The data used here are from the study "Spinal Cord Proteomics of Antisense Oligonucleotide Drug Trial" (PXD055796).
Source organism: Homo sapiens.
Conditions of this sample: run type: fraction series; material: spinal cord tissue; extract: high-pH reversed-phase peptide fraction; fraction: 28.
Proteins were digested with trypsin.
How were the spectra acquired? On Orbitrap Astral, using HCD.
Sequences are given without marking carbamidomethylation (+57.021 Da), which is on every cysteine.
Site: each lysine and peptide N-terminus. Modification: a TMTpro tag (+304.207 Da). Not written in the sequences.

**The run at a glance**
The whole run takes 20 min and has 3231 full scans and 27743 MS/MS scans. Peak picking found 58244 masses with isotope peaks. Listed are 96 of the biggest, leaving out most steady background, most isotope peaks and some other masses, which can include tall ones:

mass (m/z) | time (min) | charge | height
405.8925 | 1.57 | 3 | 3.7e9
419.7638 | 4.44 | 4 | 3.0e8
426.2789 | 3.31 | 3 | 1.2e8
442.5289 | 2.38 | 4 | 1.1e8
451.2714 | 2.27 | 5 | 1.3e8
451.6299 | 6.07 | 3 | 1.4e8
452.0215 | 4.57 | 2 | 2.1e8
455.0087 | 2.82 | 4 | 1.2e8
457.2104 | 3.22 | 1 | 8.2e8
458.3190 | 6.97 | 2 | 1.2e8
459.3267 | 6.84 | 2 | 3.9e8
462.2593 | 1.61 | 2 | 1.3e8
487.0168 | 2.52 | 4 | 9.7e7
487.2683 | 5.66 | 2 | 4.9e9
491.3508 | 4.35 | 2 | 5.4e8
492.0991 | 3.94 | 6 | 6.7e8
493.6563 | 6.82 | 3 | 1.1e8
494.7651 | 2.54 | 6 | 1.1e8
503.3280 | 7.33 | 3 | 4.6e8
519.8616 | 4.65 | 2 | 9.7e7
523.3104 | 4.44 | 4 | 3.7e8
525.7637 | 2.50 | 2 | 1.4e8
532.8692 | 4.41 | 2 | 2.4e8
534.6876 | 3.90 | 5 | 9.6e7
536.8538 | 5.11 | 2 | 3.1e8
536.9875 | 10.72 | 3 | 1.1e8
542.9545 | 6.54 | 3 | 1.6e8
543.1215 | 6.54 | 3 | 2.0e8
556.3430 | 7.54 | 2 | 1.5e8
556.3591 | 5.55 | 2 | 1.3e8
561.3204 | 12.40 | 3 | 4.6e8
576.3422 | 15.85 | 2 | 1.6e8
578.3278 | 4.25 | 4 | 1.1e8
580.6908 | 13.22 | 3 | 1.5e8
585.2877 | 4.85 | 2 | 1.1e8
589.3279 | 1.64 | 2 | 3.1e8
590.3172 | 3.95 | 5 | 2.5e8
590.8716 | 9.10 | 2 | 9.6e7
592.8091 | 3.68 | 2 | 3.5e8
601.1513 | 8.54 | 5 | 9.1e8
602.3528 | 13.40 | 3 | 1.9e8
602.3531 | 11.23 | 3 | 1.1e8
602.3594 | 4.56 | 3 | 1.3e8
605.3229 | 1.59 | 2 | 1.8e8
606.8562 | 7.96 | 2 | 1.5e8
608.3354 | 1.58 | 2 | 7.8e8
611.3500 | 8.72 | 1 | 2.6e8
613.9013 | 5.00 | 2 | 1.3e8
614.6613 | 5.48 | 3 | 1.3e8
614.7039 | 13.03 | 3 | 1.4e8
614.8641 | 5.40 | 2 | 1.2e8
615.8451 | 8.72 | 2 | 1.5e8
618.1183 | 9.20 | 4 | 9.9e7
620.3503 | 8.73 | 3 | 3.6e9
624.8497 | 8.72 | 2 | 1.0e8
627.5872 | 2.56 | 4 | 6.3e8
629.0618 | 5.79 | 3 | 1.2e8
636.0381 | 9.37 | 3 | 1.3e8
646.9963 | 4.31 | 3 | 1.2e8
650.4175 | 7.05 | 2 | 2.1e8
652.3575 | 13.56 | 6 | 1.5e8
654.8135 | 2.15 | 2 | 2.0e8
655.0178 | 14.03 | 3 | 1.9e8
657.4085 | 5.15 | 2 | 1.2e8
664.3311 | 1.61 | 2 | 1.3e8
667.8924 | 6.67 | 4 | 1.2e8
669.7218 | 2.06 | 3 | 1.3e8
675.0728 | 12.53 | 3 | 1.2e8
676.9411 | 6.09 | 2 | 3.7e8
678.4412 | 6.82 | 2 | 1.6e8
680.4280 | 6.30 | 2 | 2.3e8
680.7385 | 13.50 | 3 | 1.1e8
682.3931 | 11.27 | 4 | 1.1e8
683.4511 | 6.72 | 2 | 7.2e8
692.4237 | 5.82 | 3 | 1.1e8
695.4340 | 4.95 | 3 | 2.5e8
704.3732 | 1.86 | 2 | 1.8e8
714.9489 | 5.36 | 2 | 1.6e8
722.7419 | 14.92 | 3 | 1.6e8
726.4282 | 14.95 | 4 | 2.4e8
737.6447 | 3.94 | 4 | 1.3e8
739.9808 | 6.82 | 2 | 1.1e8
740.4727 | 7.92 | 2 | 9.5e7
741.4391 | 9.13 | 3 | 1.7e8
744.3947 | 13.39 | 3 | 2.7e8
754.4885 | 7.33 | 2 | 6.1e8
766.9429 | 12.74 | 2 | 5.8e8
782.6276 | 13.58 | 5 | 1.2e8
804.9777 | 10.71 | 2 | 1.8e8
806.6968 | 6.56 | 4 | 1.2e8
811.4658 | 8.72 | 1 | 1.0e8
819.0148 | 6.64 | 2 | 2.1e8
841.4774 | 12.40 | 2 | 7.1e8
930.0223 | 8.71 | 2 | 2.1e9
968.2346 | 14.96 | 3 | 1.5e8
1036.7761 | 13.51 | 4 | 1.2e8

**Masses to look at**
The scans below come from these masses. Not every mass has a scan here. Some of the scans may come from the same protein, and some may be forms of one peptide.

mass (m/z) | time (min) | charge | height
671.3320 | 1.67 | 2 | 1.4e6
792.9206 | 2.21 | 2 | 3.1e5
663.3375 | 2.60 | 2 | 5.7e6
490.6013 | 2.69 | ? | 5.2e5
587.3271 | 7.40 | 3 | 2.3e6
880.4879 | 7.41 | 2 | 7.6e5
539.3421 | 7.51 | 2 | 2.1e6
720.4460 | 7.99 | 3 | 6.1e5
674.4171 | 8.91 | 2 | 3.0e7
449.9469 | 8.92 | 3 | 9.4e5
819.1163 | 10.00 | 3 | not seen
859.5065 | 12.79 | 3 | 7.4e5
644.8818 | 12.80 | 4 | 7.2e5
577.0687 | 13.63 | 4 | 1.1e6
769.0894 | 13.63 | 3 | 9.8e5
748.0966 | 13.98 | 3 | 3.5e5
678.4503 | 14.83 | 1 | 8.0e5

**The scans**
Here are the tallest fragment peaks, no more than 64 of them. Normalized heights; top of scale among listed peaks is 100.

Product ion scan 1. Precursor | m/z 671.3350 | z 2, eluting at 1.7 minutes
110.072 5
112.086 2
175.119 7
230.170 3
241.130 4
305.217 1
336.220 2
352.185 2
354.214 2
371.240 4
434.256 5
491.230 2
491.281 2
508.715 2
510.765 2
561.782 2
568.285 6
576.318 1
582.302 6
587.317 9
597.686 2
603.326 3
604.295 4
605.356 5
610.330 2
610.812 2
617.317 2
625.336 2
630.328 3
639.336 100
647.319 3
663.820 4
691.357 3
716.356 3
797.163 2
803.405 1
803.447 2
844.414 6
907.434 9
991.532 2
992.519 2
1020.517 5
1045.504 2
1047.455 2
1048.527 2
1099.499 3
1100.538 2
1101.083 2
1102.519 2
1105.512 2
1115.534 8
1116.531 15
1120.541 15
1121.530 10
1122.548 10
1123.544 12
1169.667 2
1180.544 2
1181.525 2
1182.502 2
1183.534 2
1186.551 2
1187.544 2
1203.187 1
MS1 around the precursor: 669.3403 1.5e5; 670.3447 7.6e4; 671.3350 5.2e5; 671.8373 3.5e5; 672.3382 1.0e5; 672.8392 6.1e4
Proposed sequence: EGAESELM(+15.99)R
Confidence: good, 90%
Next best: -
Source protein: Proenkephalin-B (PDYN, P01213)
Assigned peaks:
110.072 5 ?
112.086 2 immonium R-NH3
175.119 7 y1
230.170 3 ?
241.130 4 ?
305.217 1 intact tag
336.220 2 ?
352.185 2 ?
354.214 2 ?
371.240 4 y3-CH4SO
434.256 5 b1
491.230 2 ?
491.281 2 b2
508.715 2 ?
510.765 2 ?
561.782 2 ?
568.285 6 ?
576.318 1 ?
582.302 6 ?
587.317 9 y5-CH4SO
597.686 2 ?
603.326 3 ?
604.295 4 ?
605.356 5 ?
610.330 2 ?
610.812 2 ?
617.317 2 ?
625.336 2 ?
630.328 3 ?
639.336 100 precursor-CH4SO 2+
647.319 3 ?
663.820 4 ?
691.357 3 b4
716.356 3 y6-CH4SO
797.163 2 ?
803.405 1 ?
803.447 2 ?
844.414 6 y8-CH4SO
907.434 9 b6
991.532 2 ?
992.519 2 a7
1020.517 5 b7
1045.504 2 ?
1047.455 2 ?
1048.527 2 ?
1099.499 3 ?
1100.538 2 ?
1101.083 2 ?
1102.519 2 ?
1105.512 2 ?
1115.534 8 ?
1116.531 15 ?
1120.541 15 ?
1121.530 10 ?
1122.548 10 ?
1123.544 12 ?
1169.667 2 ?
1180.544 2 ?
1181.525 2 ?
1182.502 2 ?
1183.534 2 ?
1186.551 2 ?
1187.544 2 ?
1203.187 1 ?

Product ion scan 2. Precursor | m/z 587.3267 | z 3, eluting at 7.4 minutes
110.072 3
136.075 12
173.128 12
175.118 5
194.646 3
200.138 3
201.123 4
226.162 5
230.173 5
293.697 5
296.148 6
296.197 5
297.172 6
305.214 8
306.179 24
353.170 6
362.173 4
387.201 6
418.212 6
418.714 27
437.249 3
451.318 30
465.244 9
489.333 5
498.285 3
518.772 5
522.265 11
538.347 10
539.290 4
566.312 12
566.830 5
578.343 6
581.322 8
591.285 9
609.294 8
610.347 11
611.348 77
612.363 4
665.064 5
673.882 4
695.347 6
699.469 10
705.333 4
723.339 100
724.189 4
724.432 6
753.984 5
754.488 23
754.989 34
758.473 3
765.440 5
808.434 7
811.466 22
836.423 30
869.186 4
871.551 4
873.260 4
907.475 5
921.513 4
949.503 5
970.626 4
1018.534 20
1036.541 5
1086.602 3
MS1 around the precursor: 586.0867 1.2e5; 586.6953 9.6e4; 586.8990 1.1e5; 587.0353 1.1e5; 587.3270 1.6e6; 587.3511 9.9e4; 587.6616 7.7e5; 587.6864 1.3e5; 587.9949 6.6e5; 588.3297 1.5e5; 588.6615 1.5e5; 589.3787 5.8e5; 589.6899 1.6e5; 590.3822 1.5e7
Proposed sequence: CGSNLLSICK
Confidence: firm, 99%
Next best: -
Source protein: Myelin proteolipid protein (PLP1, P60201)
Assigned peaks:
110.072 3 ?
136.075 12 ?
173.128 12 int(LS-CO)
175.118 5 ?
194.646 3 ?
200.138 3 ?
201.123 4 int(LS)
226.162 5 y1 2+
230.173 5 ?
293.697 5 ?
296.148 6 ?
296.197 5 ?
297.172 6 ?
305.214 8 intact tag
306.179 24 y2 2+
353.170 6 ?
362.173 4 ?
387.201 6 ?
418.212 6 ?
418.714 27 ?
437.249 3 a1
451.318 30 y1
465.244 9 b1
489.333 5 ?
498.285 3 ?
518.772 5 ?
522.265 11 b2
538.347 10 ?
539.290 4 ?
566.312 12 ?
566.830 5 ?
578.343 6 ?
581.322 8 precursor-H2O 3+
591.285 9 b3-H2O
609.294 8 b3
610.347 11 ?
611.348 77 y2
612.363 4 ?
665.064 5 ?
673.882 4 ?
695.347 6 a4
699.469 10 ?
705.333 4 b4-H2O
723.339 100 b4
724.189 4 ?
724.432 6 y3
753.984 5 ?
754.488 23 ?
754.989 34 ?
758.473 3 ?
765.440 5 ?
808.434 7 ?
811.466 22 y4
836.423 30 b5
869.186 4 ?
871.551 4 ?
873.260 4 ?
907.475 5 ?
921.513 4 a6
949.503 5 b6
970.626 4 ?
1018.534 20 b7-H2O
1036.541 5 b7
1086.602 3 ?

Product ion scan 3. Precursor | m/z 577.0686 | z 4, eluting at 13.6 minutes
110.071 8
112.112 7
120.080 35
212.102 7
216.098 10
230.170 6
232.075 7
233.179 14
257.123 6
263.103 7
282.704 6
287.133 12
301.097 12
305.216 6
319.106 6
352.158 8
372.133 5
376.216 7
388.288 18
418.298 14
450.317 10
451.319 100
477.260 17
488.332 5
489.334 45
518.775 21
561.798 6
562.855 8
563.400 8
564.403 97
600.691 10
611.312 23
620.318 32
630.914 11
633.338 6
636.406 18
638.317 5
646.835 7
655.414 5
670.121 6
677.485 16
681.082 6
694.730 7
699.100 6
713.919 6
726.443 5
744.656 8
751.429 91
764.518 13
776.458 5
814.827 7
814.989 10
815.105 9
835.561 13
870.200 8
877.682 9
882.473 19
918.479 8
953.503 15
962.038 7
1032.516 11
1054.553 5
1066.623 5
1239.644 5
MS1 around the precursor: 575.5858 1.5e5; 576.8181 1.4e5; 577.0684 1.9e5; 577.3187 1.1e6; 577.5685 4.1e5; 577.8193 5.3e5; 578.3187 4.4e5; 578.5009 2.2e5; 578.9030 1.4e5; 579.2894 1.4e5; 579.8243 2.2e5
Proposed sequence: LAFDMATNAACASLLK
Confidence: firm, 99%
Next best: -
Source protein: Osteoclast-stimulating factor 1 (OSTF1, Q92882)
Assigned peaks:
110.071 8 ?
112.112 7 ?
120.080 35 immonium F
212.102 7 ?
216.098 10 int(TN)
230.170 6 ?
232.075 7 int(AC)
233.179 14 ?
257.123 6 int(NAA)
263.103 7 int(FD)
282.704 6 y2 2+
287.133 12 int(ATN)
301.097 12 int(CAS-H2O)
305.216 6 intact tag
319.106 6 int(CAS)
352.158 8 ?
372.133 5 ?
376.216 7 ?
388.288 18 ?
418.298 14 b1
450.317 10 ?
451.319 100 y1
477.260 17 ?
488.332 5 ?
489.334 45 b2
518.775 21 ?
561.798 6 ?
562.855 8 ?
563.400 8 ?
564.403 97 y2
600.691 10 ?
611.312 23 ?
620.318 32 ?
630.914 11 ?
633.338 6 ?
636.406 18 b3
638.317 5 ?
646.835 7 ?
655.414 5 ?
670.121 6 ?
677.485 16 y3
681.082 6 ?
694.730 7 ?
699.100 6 ?
713.919 6 ?
726.443 5 ?
744.656 8 ?
751.429 91 b4
764.518 13 y4
776.458 5 ?
814.827 7 ?
814.989 10 ?
815.105 9 ?
835.561 13 y5
870.200 8 ?
877.682 9 ?
882.473 19 b5
918.479 8 ?
953.503 15 b6
962.038 7 ?
1032.516 11 ?
1054.553 5 b7
1066.623 5 y7
1239.644 5 b9

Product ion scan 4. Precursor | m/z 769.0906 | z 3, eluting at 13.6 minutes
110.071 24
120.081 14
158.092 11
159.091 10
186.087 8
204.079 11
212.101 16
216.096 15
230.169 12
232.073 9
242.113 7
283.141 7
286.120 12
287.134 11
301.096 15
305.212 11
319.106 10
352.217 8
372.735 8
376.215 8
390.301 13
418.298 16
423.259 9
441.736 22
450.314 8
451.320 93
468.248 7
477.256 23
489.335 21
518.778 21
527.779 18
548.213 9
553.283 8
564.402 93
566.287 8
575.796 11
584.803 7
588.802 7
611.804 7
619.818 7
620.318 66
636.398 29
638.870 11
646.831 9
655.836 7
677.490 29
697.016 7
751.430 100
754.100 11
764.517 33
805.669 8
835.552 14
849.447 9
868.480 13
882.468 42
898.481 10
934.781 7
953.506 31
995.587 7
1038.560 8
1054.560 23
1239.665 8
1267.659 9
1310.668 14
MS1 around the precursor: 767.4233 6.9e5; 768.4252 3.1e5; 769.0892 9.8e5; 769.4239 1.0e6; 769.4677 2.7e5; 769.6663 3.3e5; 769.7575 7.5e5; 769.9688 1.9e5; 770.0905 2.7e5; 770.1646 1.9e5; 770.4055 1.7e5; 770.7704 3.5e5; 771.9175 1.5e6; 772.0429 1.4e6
Same neutral mass as scan 3, at another charge and at about the same time. The peaks in common include scan 3's b5, b6, b7, y1, y2, y3, y4 and y5.
Proposed sequence: LAFDMATNAACASLLK
Confidence: firm, 99%
Next best: -
Source protein: Osteoclast-stimulating factor 1 (OSTF1, Q92882)
Assigned peaks:
110.071 24 ?
120.081 14 immonium F
158.092 11 int(NA-CO)
159.091 10 ?
186.087 8 int(NA)
204.079 11 int(AC-CO)
212.101 16 ?
216.096 15 int(TN)
230.169 12 ?
232.073 9 int(AC)
242.113 7 ?
283.141 7 ?
286.120 12 ?
287.134 11 int(ATN)
301.096 15 int(CAS-H2O)
305.212 11 intact tag
319.106 10 int(CAS)
352.217 8 ?
372.735 8 ?
376.215 8 ?
390.301 13 a1
418.298 16 b1
423.259 9 ?
441.736 22 ?
450.314 8 ?
451.320 93 y1
468.248 7 ?
477.256 23 ?
489.335 21 b2
518.778 21 ?
527.779 18 ?
548.213 9 ?
553.283 8 ?
564.402 93 y2
566.287 8 ?
575.796 11 ?
584.803 7 ?
588.802 7 ?
611.804 7 ?
619.818 7 ?
620.318 66 ?
636.398 29 b3
638.870 11 ?
646.831 9 ?
655.836 7 ?
677.490 29 y3
697.016 7 ?
751.430 100 b4
754.100 11 ?
764.517 33 y4
805.669 8 ?
835.552 14 y5
849.447 9 ?
868.480 13 ?
882.468 42 b5
898.481 10 ?
934.781 7 ?
953.506 31 b6
995.587 7 y6
1038.560 8 ?
1054.560 23 b7
1239.665 8 ?
1267.659 9 ?
1310.668 14 b10

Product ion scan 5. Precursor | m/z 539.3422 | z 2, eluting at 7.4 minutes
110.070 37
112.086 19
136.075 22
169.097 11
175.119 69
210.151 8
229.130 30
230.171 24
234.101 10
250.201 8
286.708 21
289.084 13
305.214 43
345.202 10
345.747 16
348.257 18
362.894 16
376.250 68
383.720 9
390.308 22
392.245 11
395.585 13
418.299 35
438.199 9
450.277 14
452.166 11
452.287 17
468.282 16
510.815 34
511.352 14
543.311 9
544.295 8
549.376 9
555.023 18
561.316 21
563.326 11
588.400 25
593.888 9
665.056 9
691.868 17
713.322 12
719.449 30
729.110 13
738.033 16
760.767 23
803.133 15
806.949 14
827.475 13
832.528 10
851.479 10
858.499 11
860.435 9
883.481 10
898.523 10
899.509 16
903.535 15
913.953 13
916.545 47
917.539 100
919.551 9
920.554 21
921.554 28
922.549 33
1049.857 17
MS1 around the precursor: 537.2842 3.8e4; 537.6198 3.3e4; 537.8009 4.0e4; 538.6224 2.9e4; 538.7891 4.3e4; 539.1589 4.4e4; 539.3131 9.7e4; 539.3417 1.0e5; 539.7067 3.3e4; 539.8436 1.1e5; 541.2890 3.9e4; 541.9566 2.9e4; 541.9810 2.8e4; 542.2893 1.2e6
Proposed sequence: IVAMIAR
Confidence: fair, 80%
Next best: -
Source protein: AP-3 complex subunit beta-2 (AP3B2, Q13367), if the peptide is right
Assigned peaks:
110.070 37 ?
112.086 19 immonium R-NH3
136.075 22 ?
169.097 11 ?
175.119 69 y1
210.151 8 ?
229.130 30 y2-NH3
230.171 24 ?
234.101 10 ?
250.201 8 ?
286.708 21 ?
289.084 13 ?
305.214 43 intact tag
345.202 10 ?
345.747 16 ?
348.257 18 ?
362.894 16 ?
376.250 68 ?
383.720 9 ?
390.308 22 a1
392.245 11 ?
395.585 13 ?
418.299 35 b1
438.199 9 ?
450.277 14 ?
452.166 11 ?
452.287 17 ?
468.282 16 ?
510.815 34 ?
511.352 14 ?
543.311 9 ?
544.295 8 y5-NH3
549.376 9 ?
555.023 18 ?
561.316 21 y5
563.326 11 ?
588.400 25 b3
593.888 9 ?
665.056 9 ?
691.868 17 ?
713.322 12 ?
719.449 30 b4
729.110 13 ?
738.033 16 ?
760.767 23 ?
803.133 15 ?
806.949 14 ?
827.475 13 ?
832.528 10 b5
851.479 10 ?
858.499 11 ?
860.435 9 ?
883.481 10 ?
898.523 10 ?
899.509 16 ?
903.535 15 ?
913.953 13 ?
916.545 47 ?
917.539 100 ?
919.551 9 ?
920.554 21 ?
921.554 28 ?
922.549 33 ?
1049.857 17 ?

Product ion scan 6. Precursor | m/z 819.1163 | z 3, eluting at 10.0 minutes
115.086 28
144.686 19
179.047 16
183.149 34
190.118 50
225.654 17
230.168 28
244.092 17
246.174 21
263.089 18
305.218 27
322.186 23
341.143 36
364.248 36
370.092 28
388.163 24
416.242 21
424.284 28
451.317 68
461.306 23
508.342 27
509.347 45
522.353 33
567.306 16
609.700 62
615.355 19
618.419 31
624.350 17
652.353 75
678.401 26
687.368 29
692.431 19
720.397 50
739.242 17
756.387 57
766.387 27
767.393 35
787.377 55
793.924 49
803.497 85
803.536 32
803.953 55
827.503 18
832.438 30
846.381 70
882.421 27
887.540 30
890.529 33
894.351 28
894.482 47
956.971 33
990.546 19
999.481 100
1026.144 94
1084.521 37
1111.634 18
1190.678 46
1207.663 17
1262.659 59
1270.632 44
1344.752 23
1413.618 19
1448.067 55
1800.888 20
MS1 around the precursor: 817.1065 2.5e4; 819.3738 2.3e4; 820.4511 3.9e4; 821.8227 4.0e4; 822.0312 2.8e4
Proposed sequence: not identified

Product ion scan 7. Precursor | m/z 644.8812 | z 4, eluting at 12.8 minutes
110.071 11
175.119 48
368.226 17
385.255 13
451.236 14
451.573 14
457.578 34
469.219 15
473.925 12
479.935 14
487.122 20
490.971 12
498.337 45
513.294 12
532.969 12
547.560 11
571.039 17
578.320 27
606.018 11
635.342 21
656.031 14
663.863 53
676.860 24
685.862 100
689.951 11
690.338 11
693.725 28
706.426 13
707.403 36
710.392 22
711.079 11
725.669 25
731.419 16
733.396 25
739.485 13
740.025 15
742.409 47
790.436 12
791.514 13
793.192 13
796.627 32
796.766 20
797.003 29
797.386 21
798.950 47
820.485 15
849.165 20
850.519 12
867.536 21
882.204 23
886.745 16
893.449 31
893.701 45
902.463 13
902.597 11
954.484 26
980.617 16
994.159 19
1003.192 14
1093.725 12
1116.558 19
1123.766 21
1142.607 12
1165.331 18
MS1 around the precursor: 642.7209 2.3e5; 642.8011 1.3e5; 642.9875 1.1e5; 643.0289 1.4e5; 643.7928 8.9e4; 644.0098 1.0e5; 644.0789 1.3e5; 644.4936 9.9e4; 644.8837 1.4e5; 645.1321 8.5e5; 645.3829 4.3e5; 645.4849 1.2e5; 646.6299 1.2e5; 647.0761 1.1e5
Proposed sequence: CKEENTIILQQLLPLR
Confidence: firm, 99%
Next best: -
Source protein: Neurolysin, mitochondrial (NLN, Q9BYT8)
Assigned peaks:
110.071 11 ?
175.119 48 y1
368.226 17 y3-NH3
385.255 13 y3
451.236 14 ?
451.573 14 ?
457.578 34 ?
469.219 15 ?
473.925 12 ?
479.935 14 ?
487.122 20 ?
490.971 12 ?
498.337 45 y4
513.294 12 ?
532.969 12 ?
547.560 11 ?
571.039 17 ?
578.320 27 b4 2+
606.018 11 ?
635.342 21 b5 2+
656.031 14 ?
663.863 53 ?
676.860 24 b6-H2O 2+
685.862 100 b6 2+
689.951 11 ?
690.338 11 ?
693.725 28 ?
706.426 13 ?
707.403 36 ?
710.392 22 ?
711.079 11 ?
725.669 25 ?
731.419 16 ?
733.396 25 b7-H2O 2+
739.485 13 y6
740.025 15 ?
742.409 47 b7 2+
790.436 12 b8-NH3 2+
791.514 13 ?
793.192 13 ?
796.627 32 ?
796.766 20 ?
797.003 29 ?
797.386 21 ?
798.950 47 b8 2+
820.485 15 ?
849.165 20 ?
850.519 12 y7-NH3
867.536 21 y7
882.204 23 ?
886.745 16 ?
893.449 31 ?
893.701 45 ?
902.463 13 ?
902.597 11 ?
954.484 26 ?
980.617 16 y8
994.159 19 ?
1003.192 14 ?
1093.725 12 y9
1116.558 19 ?
1123.766 21 ?
1142.607 12 ?
1165.331 18 ?

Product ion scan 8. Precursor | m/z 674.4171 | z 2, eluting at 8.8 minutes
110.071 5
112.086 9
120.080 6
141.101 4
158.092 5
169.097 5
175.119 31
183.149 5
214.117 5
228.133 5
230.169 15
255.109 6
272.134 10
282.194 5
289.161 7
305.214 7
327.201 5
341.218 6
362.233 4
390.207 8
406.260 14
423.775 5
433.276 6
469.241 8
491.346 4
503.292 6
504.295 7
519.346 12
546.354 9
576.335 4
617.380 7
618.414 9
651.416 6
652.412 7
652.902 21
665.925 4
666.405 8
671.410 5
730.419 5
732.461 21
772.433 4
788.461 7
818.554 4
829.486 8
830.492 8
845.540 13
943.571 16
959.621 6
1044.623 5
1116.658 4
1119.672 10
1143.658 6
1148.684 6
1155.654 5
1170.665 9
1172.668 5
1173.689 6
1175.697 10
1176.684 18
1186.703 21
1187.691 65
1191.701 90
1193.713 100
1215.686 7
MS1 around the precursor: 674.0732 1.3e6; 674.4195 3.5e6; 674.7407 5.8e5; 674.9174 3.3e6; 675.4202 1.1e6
Proposed sequence: TIVNILTNR
Confidence: firm, 99%
Next best: -
Source protein: Annexin A2 (ANXA2, P07355)
Assigned peaks:
110.071 5 ?
112.086 9 immonium R-NH3
120.080 6 ?
141.101 4 ?
158.092 5 y1-NH3
169.097 5 ?
175.119 31 y1
183.149 5 ?
214.117 5 ?
228.133 5 ?
230.169 15 ?
255.109 6 ?
272.134 10 y2-NH3
282.194 5 ?
289.161 7 y2
305.214 7 intact tag
327.201 5 int(IVN)
341.218 6 int(NIL)
362.233 4 ?
390.207 8 y3
406.260 14 b1
423.775 5 ?
433.276 6 ?
469.241 8 ?
491.346 4 a2
503.292 6 y4
504.295 7 ?
519.346 12 b2
546.354 9 ?
576.335 4 ?
617.380 7 ?
618.414 9 b3
651.416 6 ?
652.412 7 ?
652.902 21 ?
665.925 4 ?
666.405 8 ?
671.410 5 ?
730.419 5 y6
732.461 21 b4
772.433 4 ?
788.461 7 ?
818.554 4 ?
829.486 8 y7
830.492 8 ?
845.540 13 b5
943.571 16 ?
959.621 6 ?
1044.623 5 ?
1116.658 4 ?
1119.672 10 ?
1143.658 6 ?
1148.684 6 ?
1155.654 5 ?
1170.665 9 ?
1172.668 5 ?
1173.689 6 ?
1175.697 10 ?
1176.684 18 ?
1186.703 21 ?
1187.691 65 ?
1191.701 90 ?
1193.713 100 ?
1215.686 7 ?

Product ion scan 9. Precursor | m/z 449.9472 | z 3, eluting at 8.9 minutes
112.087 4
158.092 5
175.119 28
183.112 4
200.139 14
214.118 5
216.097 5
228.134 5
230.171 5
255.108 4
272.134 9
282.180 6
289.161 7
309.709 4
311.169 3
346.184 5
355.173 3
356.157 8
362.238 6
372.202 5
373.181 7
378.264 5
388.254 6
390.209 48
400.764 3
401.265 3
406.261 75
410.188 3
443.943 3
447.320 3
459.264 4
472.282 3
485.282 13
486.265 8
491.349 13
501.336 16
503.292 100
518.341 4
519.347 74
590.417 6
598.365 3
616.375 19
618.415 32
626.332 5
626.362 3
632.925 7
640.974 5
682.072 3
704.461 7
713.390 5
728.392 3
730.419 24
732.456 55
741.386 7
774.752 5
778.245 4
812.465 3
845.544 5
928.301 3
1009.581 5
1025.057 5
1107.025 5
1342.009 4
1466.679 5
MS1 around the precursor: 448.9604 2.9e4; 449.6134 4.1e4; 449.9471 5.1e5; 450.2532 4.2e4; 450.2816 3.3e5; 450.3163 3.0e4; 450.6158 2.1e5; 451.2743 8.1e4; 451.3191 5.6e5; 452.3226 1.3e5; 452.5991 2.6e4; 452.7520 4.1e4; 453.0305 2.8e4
Same neutral mass as scan 8, in a different charge state and at about the same time. Recurring here: that scan's b3, b4, b5, y1, y2, y3, y4 and y6.
Proposed sequence: TIVNILTNR
Confidence: firm, 99%
Next best: -
Source protein: Annexin A2 (ANXA2, P07355)
Assigned peaks:
112.087 4 immonium R-NH3
158.092 5 y1-NH3
175.119 28 y1
183.112 4 ?
200.139 14 int(NI-CO)
214.118 5 int(VN)
216.097 5 int(TN)
228.134 5 int(NI)
230.171 5 ?
255.108 4 ?
272.134 9 y2-NH3
282.180 6 ?
289.161 7 y2
309.709 4 ?
311.169 3 ?
346.184 5 ?
355.173 3 ?
356.157 8 ?
362.238 6 ?
372.202 5 y3-H2O
373.181 7 y3-NH3
378.264 5 a1
388.254 6 ?
390.209 48 y3
400.764 3 ?
401.265 3 ?
406.261 75 b1
410.188 3 ?
443.943 3 precursor-H2O 3+
447.320 3 ?
459.264 4 ?
472.282 3 ?
485.282 13 y4-H2O
486.265 8 y4-NH3
491.349 13 a2
501.336 16 b2-H2O
503.292 100 y4
518.341 4 ?
519.347 74 b2
590.417 6 a3
598.365 3 y5-H2O
616.375 19 y5
618.415 32 b3
626.332 5 ?
626.362 3 ?
632.925 7 ?
640.974 5 ?
682.072 3 ?
704.461 7 a4
713.390 5 y6-NH3
728.392 3 ?
730.419 24 y6
732.456 55 b4
741.386 7 ?
774.752 5 ?
778.245 4 ?
812.465 3 y7-NH3
845.544 5 b5
928.301 3 ?
1009.581 5 ?
1025.057 5 ?
1107.025 5 ?
1342.009 4 ?
1466.679 5 ?

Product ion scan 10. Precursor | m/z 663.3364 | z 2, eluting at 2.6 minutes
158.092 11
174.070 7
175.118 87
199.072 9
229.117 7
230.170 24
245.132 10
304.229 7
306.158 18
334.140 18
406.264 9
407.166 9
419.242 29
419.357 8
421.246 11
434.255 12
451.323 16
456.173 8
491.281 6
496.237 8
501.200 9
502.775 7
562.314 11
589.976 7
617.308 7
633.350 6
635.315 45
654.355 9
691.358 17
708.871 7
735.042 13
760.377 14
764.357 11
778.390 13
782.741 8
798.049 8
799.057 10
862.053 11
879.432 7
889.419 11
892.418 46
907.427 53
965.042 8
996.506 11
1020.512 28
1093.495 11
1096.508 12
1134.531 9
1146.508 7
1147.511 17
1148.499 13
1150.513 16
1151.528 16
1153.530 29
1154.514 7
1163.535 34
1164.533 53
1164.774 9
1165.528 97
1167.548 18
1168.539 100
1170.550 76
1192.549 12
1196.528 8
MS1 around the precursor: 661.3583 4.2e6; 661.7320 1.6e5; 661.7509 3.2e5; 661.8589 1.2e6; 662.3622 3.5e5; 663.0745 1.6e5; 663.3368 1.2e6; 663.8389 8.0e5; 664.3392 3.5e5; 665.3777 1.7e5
Relative to scan 1, the neutral mass is about 16.00 Da lighter. The peaks in common include scan 1's b1, b2, b4, b6, b7 and y1.
Proposed sequence: EGAESELMR
Confidence: firm, 99%
Next best: -
Source protein: Proenkephalin-B (PDYN, P01213)
Assigned peaks:
158.092 11 y1-NH3
174.070 7 ?
175.118 87 y1
199.072 9 ?
229.117 7 ?
230.170 24 ?
245.132 10 ?
304.229 7 ?
306.158 18 y2
334.140 18 ?
406.264 9 a1
407.166 9 ?
419.242 29 y3
419.357 8 ?
421.246 11 ?
434.255 12 b1
451.323 16 ?
456.173 8 ?
491.281 6 b2
496.237 8 ?
501.200 9 ?
502.775 7 ?
562.314 11 b3
589.976 7 ?
617.308 7 y5-H2O
633.350 6 ?
635.315 45 y5
654.355 9 ?
691.358 17 b4
708.871 7 ?
735.042 13 ?
760.377 14 b5-H2O
764.357 11 y6
778.390 13 b5
782.741 8 ?
798.049 8 ?
799.057 10 ?
862.053 11 ?
879.432 7 a6
889.419 11 b6-H2O
892.418 46 y8
907.427 53 b6
965.042 8 ?
996.506 11 ?
1020.512 28 b7
1093.495 11 ?
1096.508 12 ?
1134.531 9 ?
1146.508 7 ?
1147.511 17 ?
1148.499 13 ?
1150.513 16 ?
1151.528 16 ?
1153.530 29 ?
1154.514 7 ?
1163.535 34 ?
1164.533 53 ?
1164.774 9 ?
1165.528 97 ?
1167.548 18 ?
1168.539 100 ?
1170.550 76 ?
1192.549 12 ?
1196.528 8 ?

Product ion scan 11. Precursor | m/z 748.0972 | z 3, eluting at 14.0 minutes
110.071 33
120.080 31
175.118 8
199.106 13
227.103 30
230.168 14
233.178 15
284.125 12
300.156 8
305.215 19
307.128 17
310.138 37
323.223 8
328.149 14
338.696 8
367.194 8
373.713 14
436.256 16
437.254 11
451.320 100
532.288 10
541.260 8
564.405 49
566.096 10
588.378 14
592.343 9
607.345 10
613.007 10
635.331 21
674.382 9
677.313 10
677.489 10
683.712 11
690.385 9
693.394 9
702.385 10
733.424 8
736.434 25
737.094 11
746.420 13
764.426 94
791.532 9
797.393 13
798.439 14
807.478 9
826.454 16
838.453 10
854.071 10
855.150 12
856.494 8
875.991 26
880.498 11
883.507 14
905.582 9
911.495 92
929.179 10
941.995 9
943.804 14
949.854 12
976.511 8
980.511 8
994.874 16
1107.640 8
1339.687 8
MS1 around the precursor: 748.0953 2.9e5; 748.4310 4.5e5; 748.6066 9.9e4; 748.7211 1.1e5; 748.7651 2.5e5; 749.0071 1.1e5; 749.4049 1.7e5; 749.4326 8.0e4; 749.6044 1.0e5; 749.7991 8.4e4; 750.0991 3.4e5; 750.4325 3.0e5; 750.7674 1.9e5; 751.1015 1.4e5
Proposed sequence: MLGSAFPETVNNLLK
Confidence: firm, 99%
Next best: -
Source protein: HEAT repeat-containing protein 5B (HEATR5B, Q9P2D3)
Assigned peaks:
110.071 33 ?
120.080 31 immonium F
175.118 8 ?
199.106 13 ?
227.103 30 ?
230.168 14 ?
233.178 15 ?
284.125 12 ?
300.156 8 ?
305.215 19 intact tag
307.128 17 ?
310.138 37 int(PET-H2O)
323.223 8 ?
328.149 14 int(PET)
338.696 8 ?
367.194 8 ?
373.713 14 ?
436.256 16 b1
437.254 11 ?
451.320 100 y1
532.288 10 ?
541.260 8 int(PETVN)
564.405 49 y2
566.096 10 ?
588.378 14 ?
592.343 9 ?
607.345 10 ?
613.007 10 ?
635.331 21 ?
674.382 9 ?
677.313 10 ?
677.489 10 y3
683.712 11 ?
690.385 9 ?
693.394 9 b4
702.385 10 ?
733.424 8 ?
736.434 25 a5
737.094 11 ?
746.420 13 b5-H2O
764.426 94 b5
791.532 9 y4
797.393 13 ?
798.439 14 ?
807.478 9 ?
826.454 16 ?
838.453 10 ?
854.071 10 ?
855.150 12 ?
856.494 8 ?
875.991 26 ?
880.498 11 ?
883.507 14 a6
905.582 9 y5
911.495 92 b6
929.179 10 ?
941.995 9 ?
943.804 14 ?
949.854 12 ?
976.511 8 ?
980.511 8 ?
994.874 16 ?
1107.640 8 ?
1339.687 8 ?

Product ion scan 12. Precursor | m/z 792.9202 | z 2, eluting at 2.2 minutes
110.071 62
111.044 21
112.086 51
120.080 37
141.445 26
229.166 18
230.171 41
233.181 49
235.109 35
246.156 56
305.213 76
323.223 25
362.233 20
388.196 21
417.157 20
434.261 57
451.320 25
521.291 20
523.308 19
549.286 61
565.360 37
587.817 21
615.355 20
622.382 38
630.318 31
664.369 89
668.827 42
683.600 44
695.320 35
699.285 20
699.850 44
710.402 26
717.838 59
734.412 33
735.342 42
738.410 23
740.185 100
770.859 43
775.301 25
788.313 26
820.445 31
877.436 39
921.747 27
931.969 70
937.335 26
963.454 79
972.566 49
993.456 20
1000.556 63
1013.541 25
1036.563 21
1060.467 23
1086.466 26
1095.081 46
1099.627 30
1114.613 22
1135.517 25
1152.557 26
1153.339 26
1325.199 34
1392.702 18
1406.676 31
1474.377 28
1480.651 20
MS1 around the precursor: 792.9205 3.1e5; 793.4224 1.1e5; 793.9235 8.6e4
Proposed sequence: EDGEIDGNK
Confidence: firm, 99%
Next best: -
Source protein: Nucleolin (NCL, P19338)
Assigned peaks:
110.071 62 ?
111.044 21 ?
112.086 51 ?
120.080 37 ?
141.445 26 ?
229.166 18 ?
230.171 41 ?
233.181 49 ?
235.109 35 ?
246.156 56 ?
305.213 76 intact tag
323.223 25 ?
362.233 20 ?
388.196 21 ?
417.157 20 ?
434.261 57 b1
451.320 25 y1
521.291 20 a2
523.308 19 ?
549.286 61 b2
565.360 37 y2
587.817 21 ?
615.355 20 ?
622.382 38 y3
630.318 31 ?
664.369 89 ?
668.827 42 ?
683.600 44 ?
695.320 35 ?
699.285 20 ?
699.850 44 ?
710.402 26 ?
717.838 59 ?
734.412 33 ?
735.342 42 b4
738.410 23 ?
740.185 100 ?
770.859 43 ?
775.301 25 ?
788.313 26 ?
820.445 31 ?
877.436 39 ?
921.747 27 ?
931.969 70 ?
937.335 26 ?
963.454 79 b6
972.566 49 ?
993.456 20 ?
1000.556 63 ?
1013.541 25 ?
1036.563 21 y7
1060.467 23 ?
1086.466 26 ?
1095.081 46 ?
1099.627 30 ?
1114.613 22 ?
1135.517 25 ?
1152.557 26 ?
1153.339 26 ?
1325.199 34 ?
1392.702 18 ?
1406.676 31 ?
1474.377 28 ?
1480.651 20 ?

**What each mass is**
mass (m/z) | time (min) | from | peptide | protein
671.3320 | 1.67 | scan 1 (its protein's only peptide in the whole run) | EGAESELM(+15.99)R | PDYN (rests on one peptide)
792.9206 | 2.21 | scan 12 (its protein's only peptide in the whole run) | EDGEIDGNK | NCL (rests on one peptide)
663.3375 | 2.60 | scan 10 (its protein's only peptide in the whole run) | EGAESELMR | PDYN (rests on one peptide)
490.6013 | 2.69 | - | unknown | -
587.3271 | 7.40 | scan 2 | CGSNLLSICK | PLP1
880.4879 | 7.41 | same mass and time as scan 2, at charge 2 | CGSNLLSICK | PLP1
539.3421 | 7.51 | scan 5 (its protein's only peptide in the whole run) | IVAMIAR (uncertain) | AP3B2, if the peptide is right (rests on one peptide)
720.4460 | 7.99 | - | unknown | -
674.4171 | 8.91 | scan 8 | TIVNILTNR | ANXA2
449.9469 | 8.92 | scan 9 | TIVNILTNR | ANXA2
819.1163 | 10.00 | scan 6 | unknown | -
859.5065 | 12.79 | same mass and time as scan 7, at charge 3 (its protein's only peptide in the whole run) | CKEENTIILQQLLPLR | NLN (rests on one peptide)
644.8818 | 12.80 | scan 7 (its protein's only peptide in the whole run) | CKEENTIILQQLLPLR | NLN (rests on one peptide)
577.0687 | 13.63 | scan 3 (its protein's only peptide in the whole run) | LAFDMATNAACASLLK | OSTF1 (rests on one peptide)
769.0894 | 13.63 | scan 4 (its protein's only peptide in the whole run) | LAFDMATNAACASLLK | OSTF1 (rests on one peptide)
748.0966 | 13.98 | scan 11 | MLGSAFPETVNNLLK | HEATR5B
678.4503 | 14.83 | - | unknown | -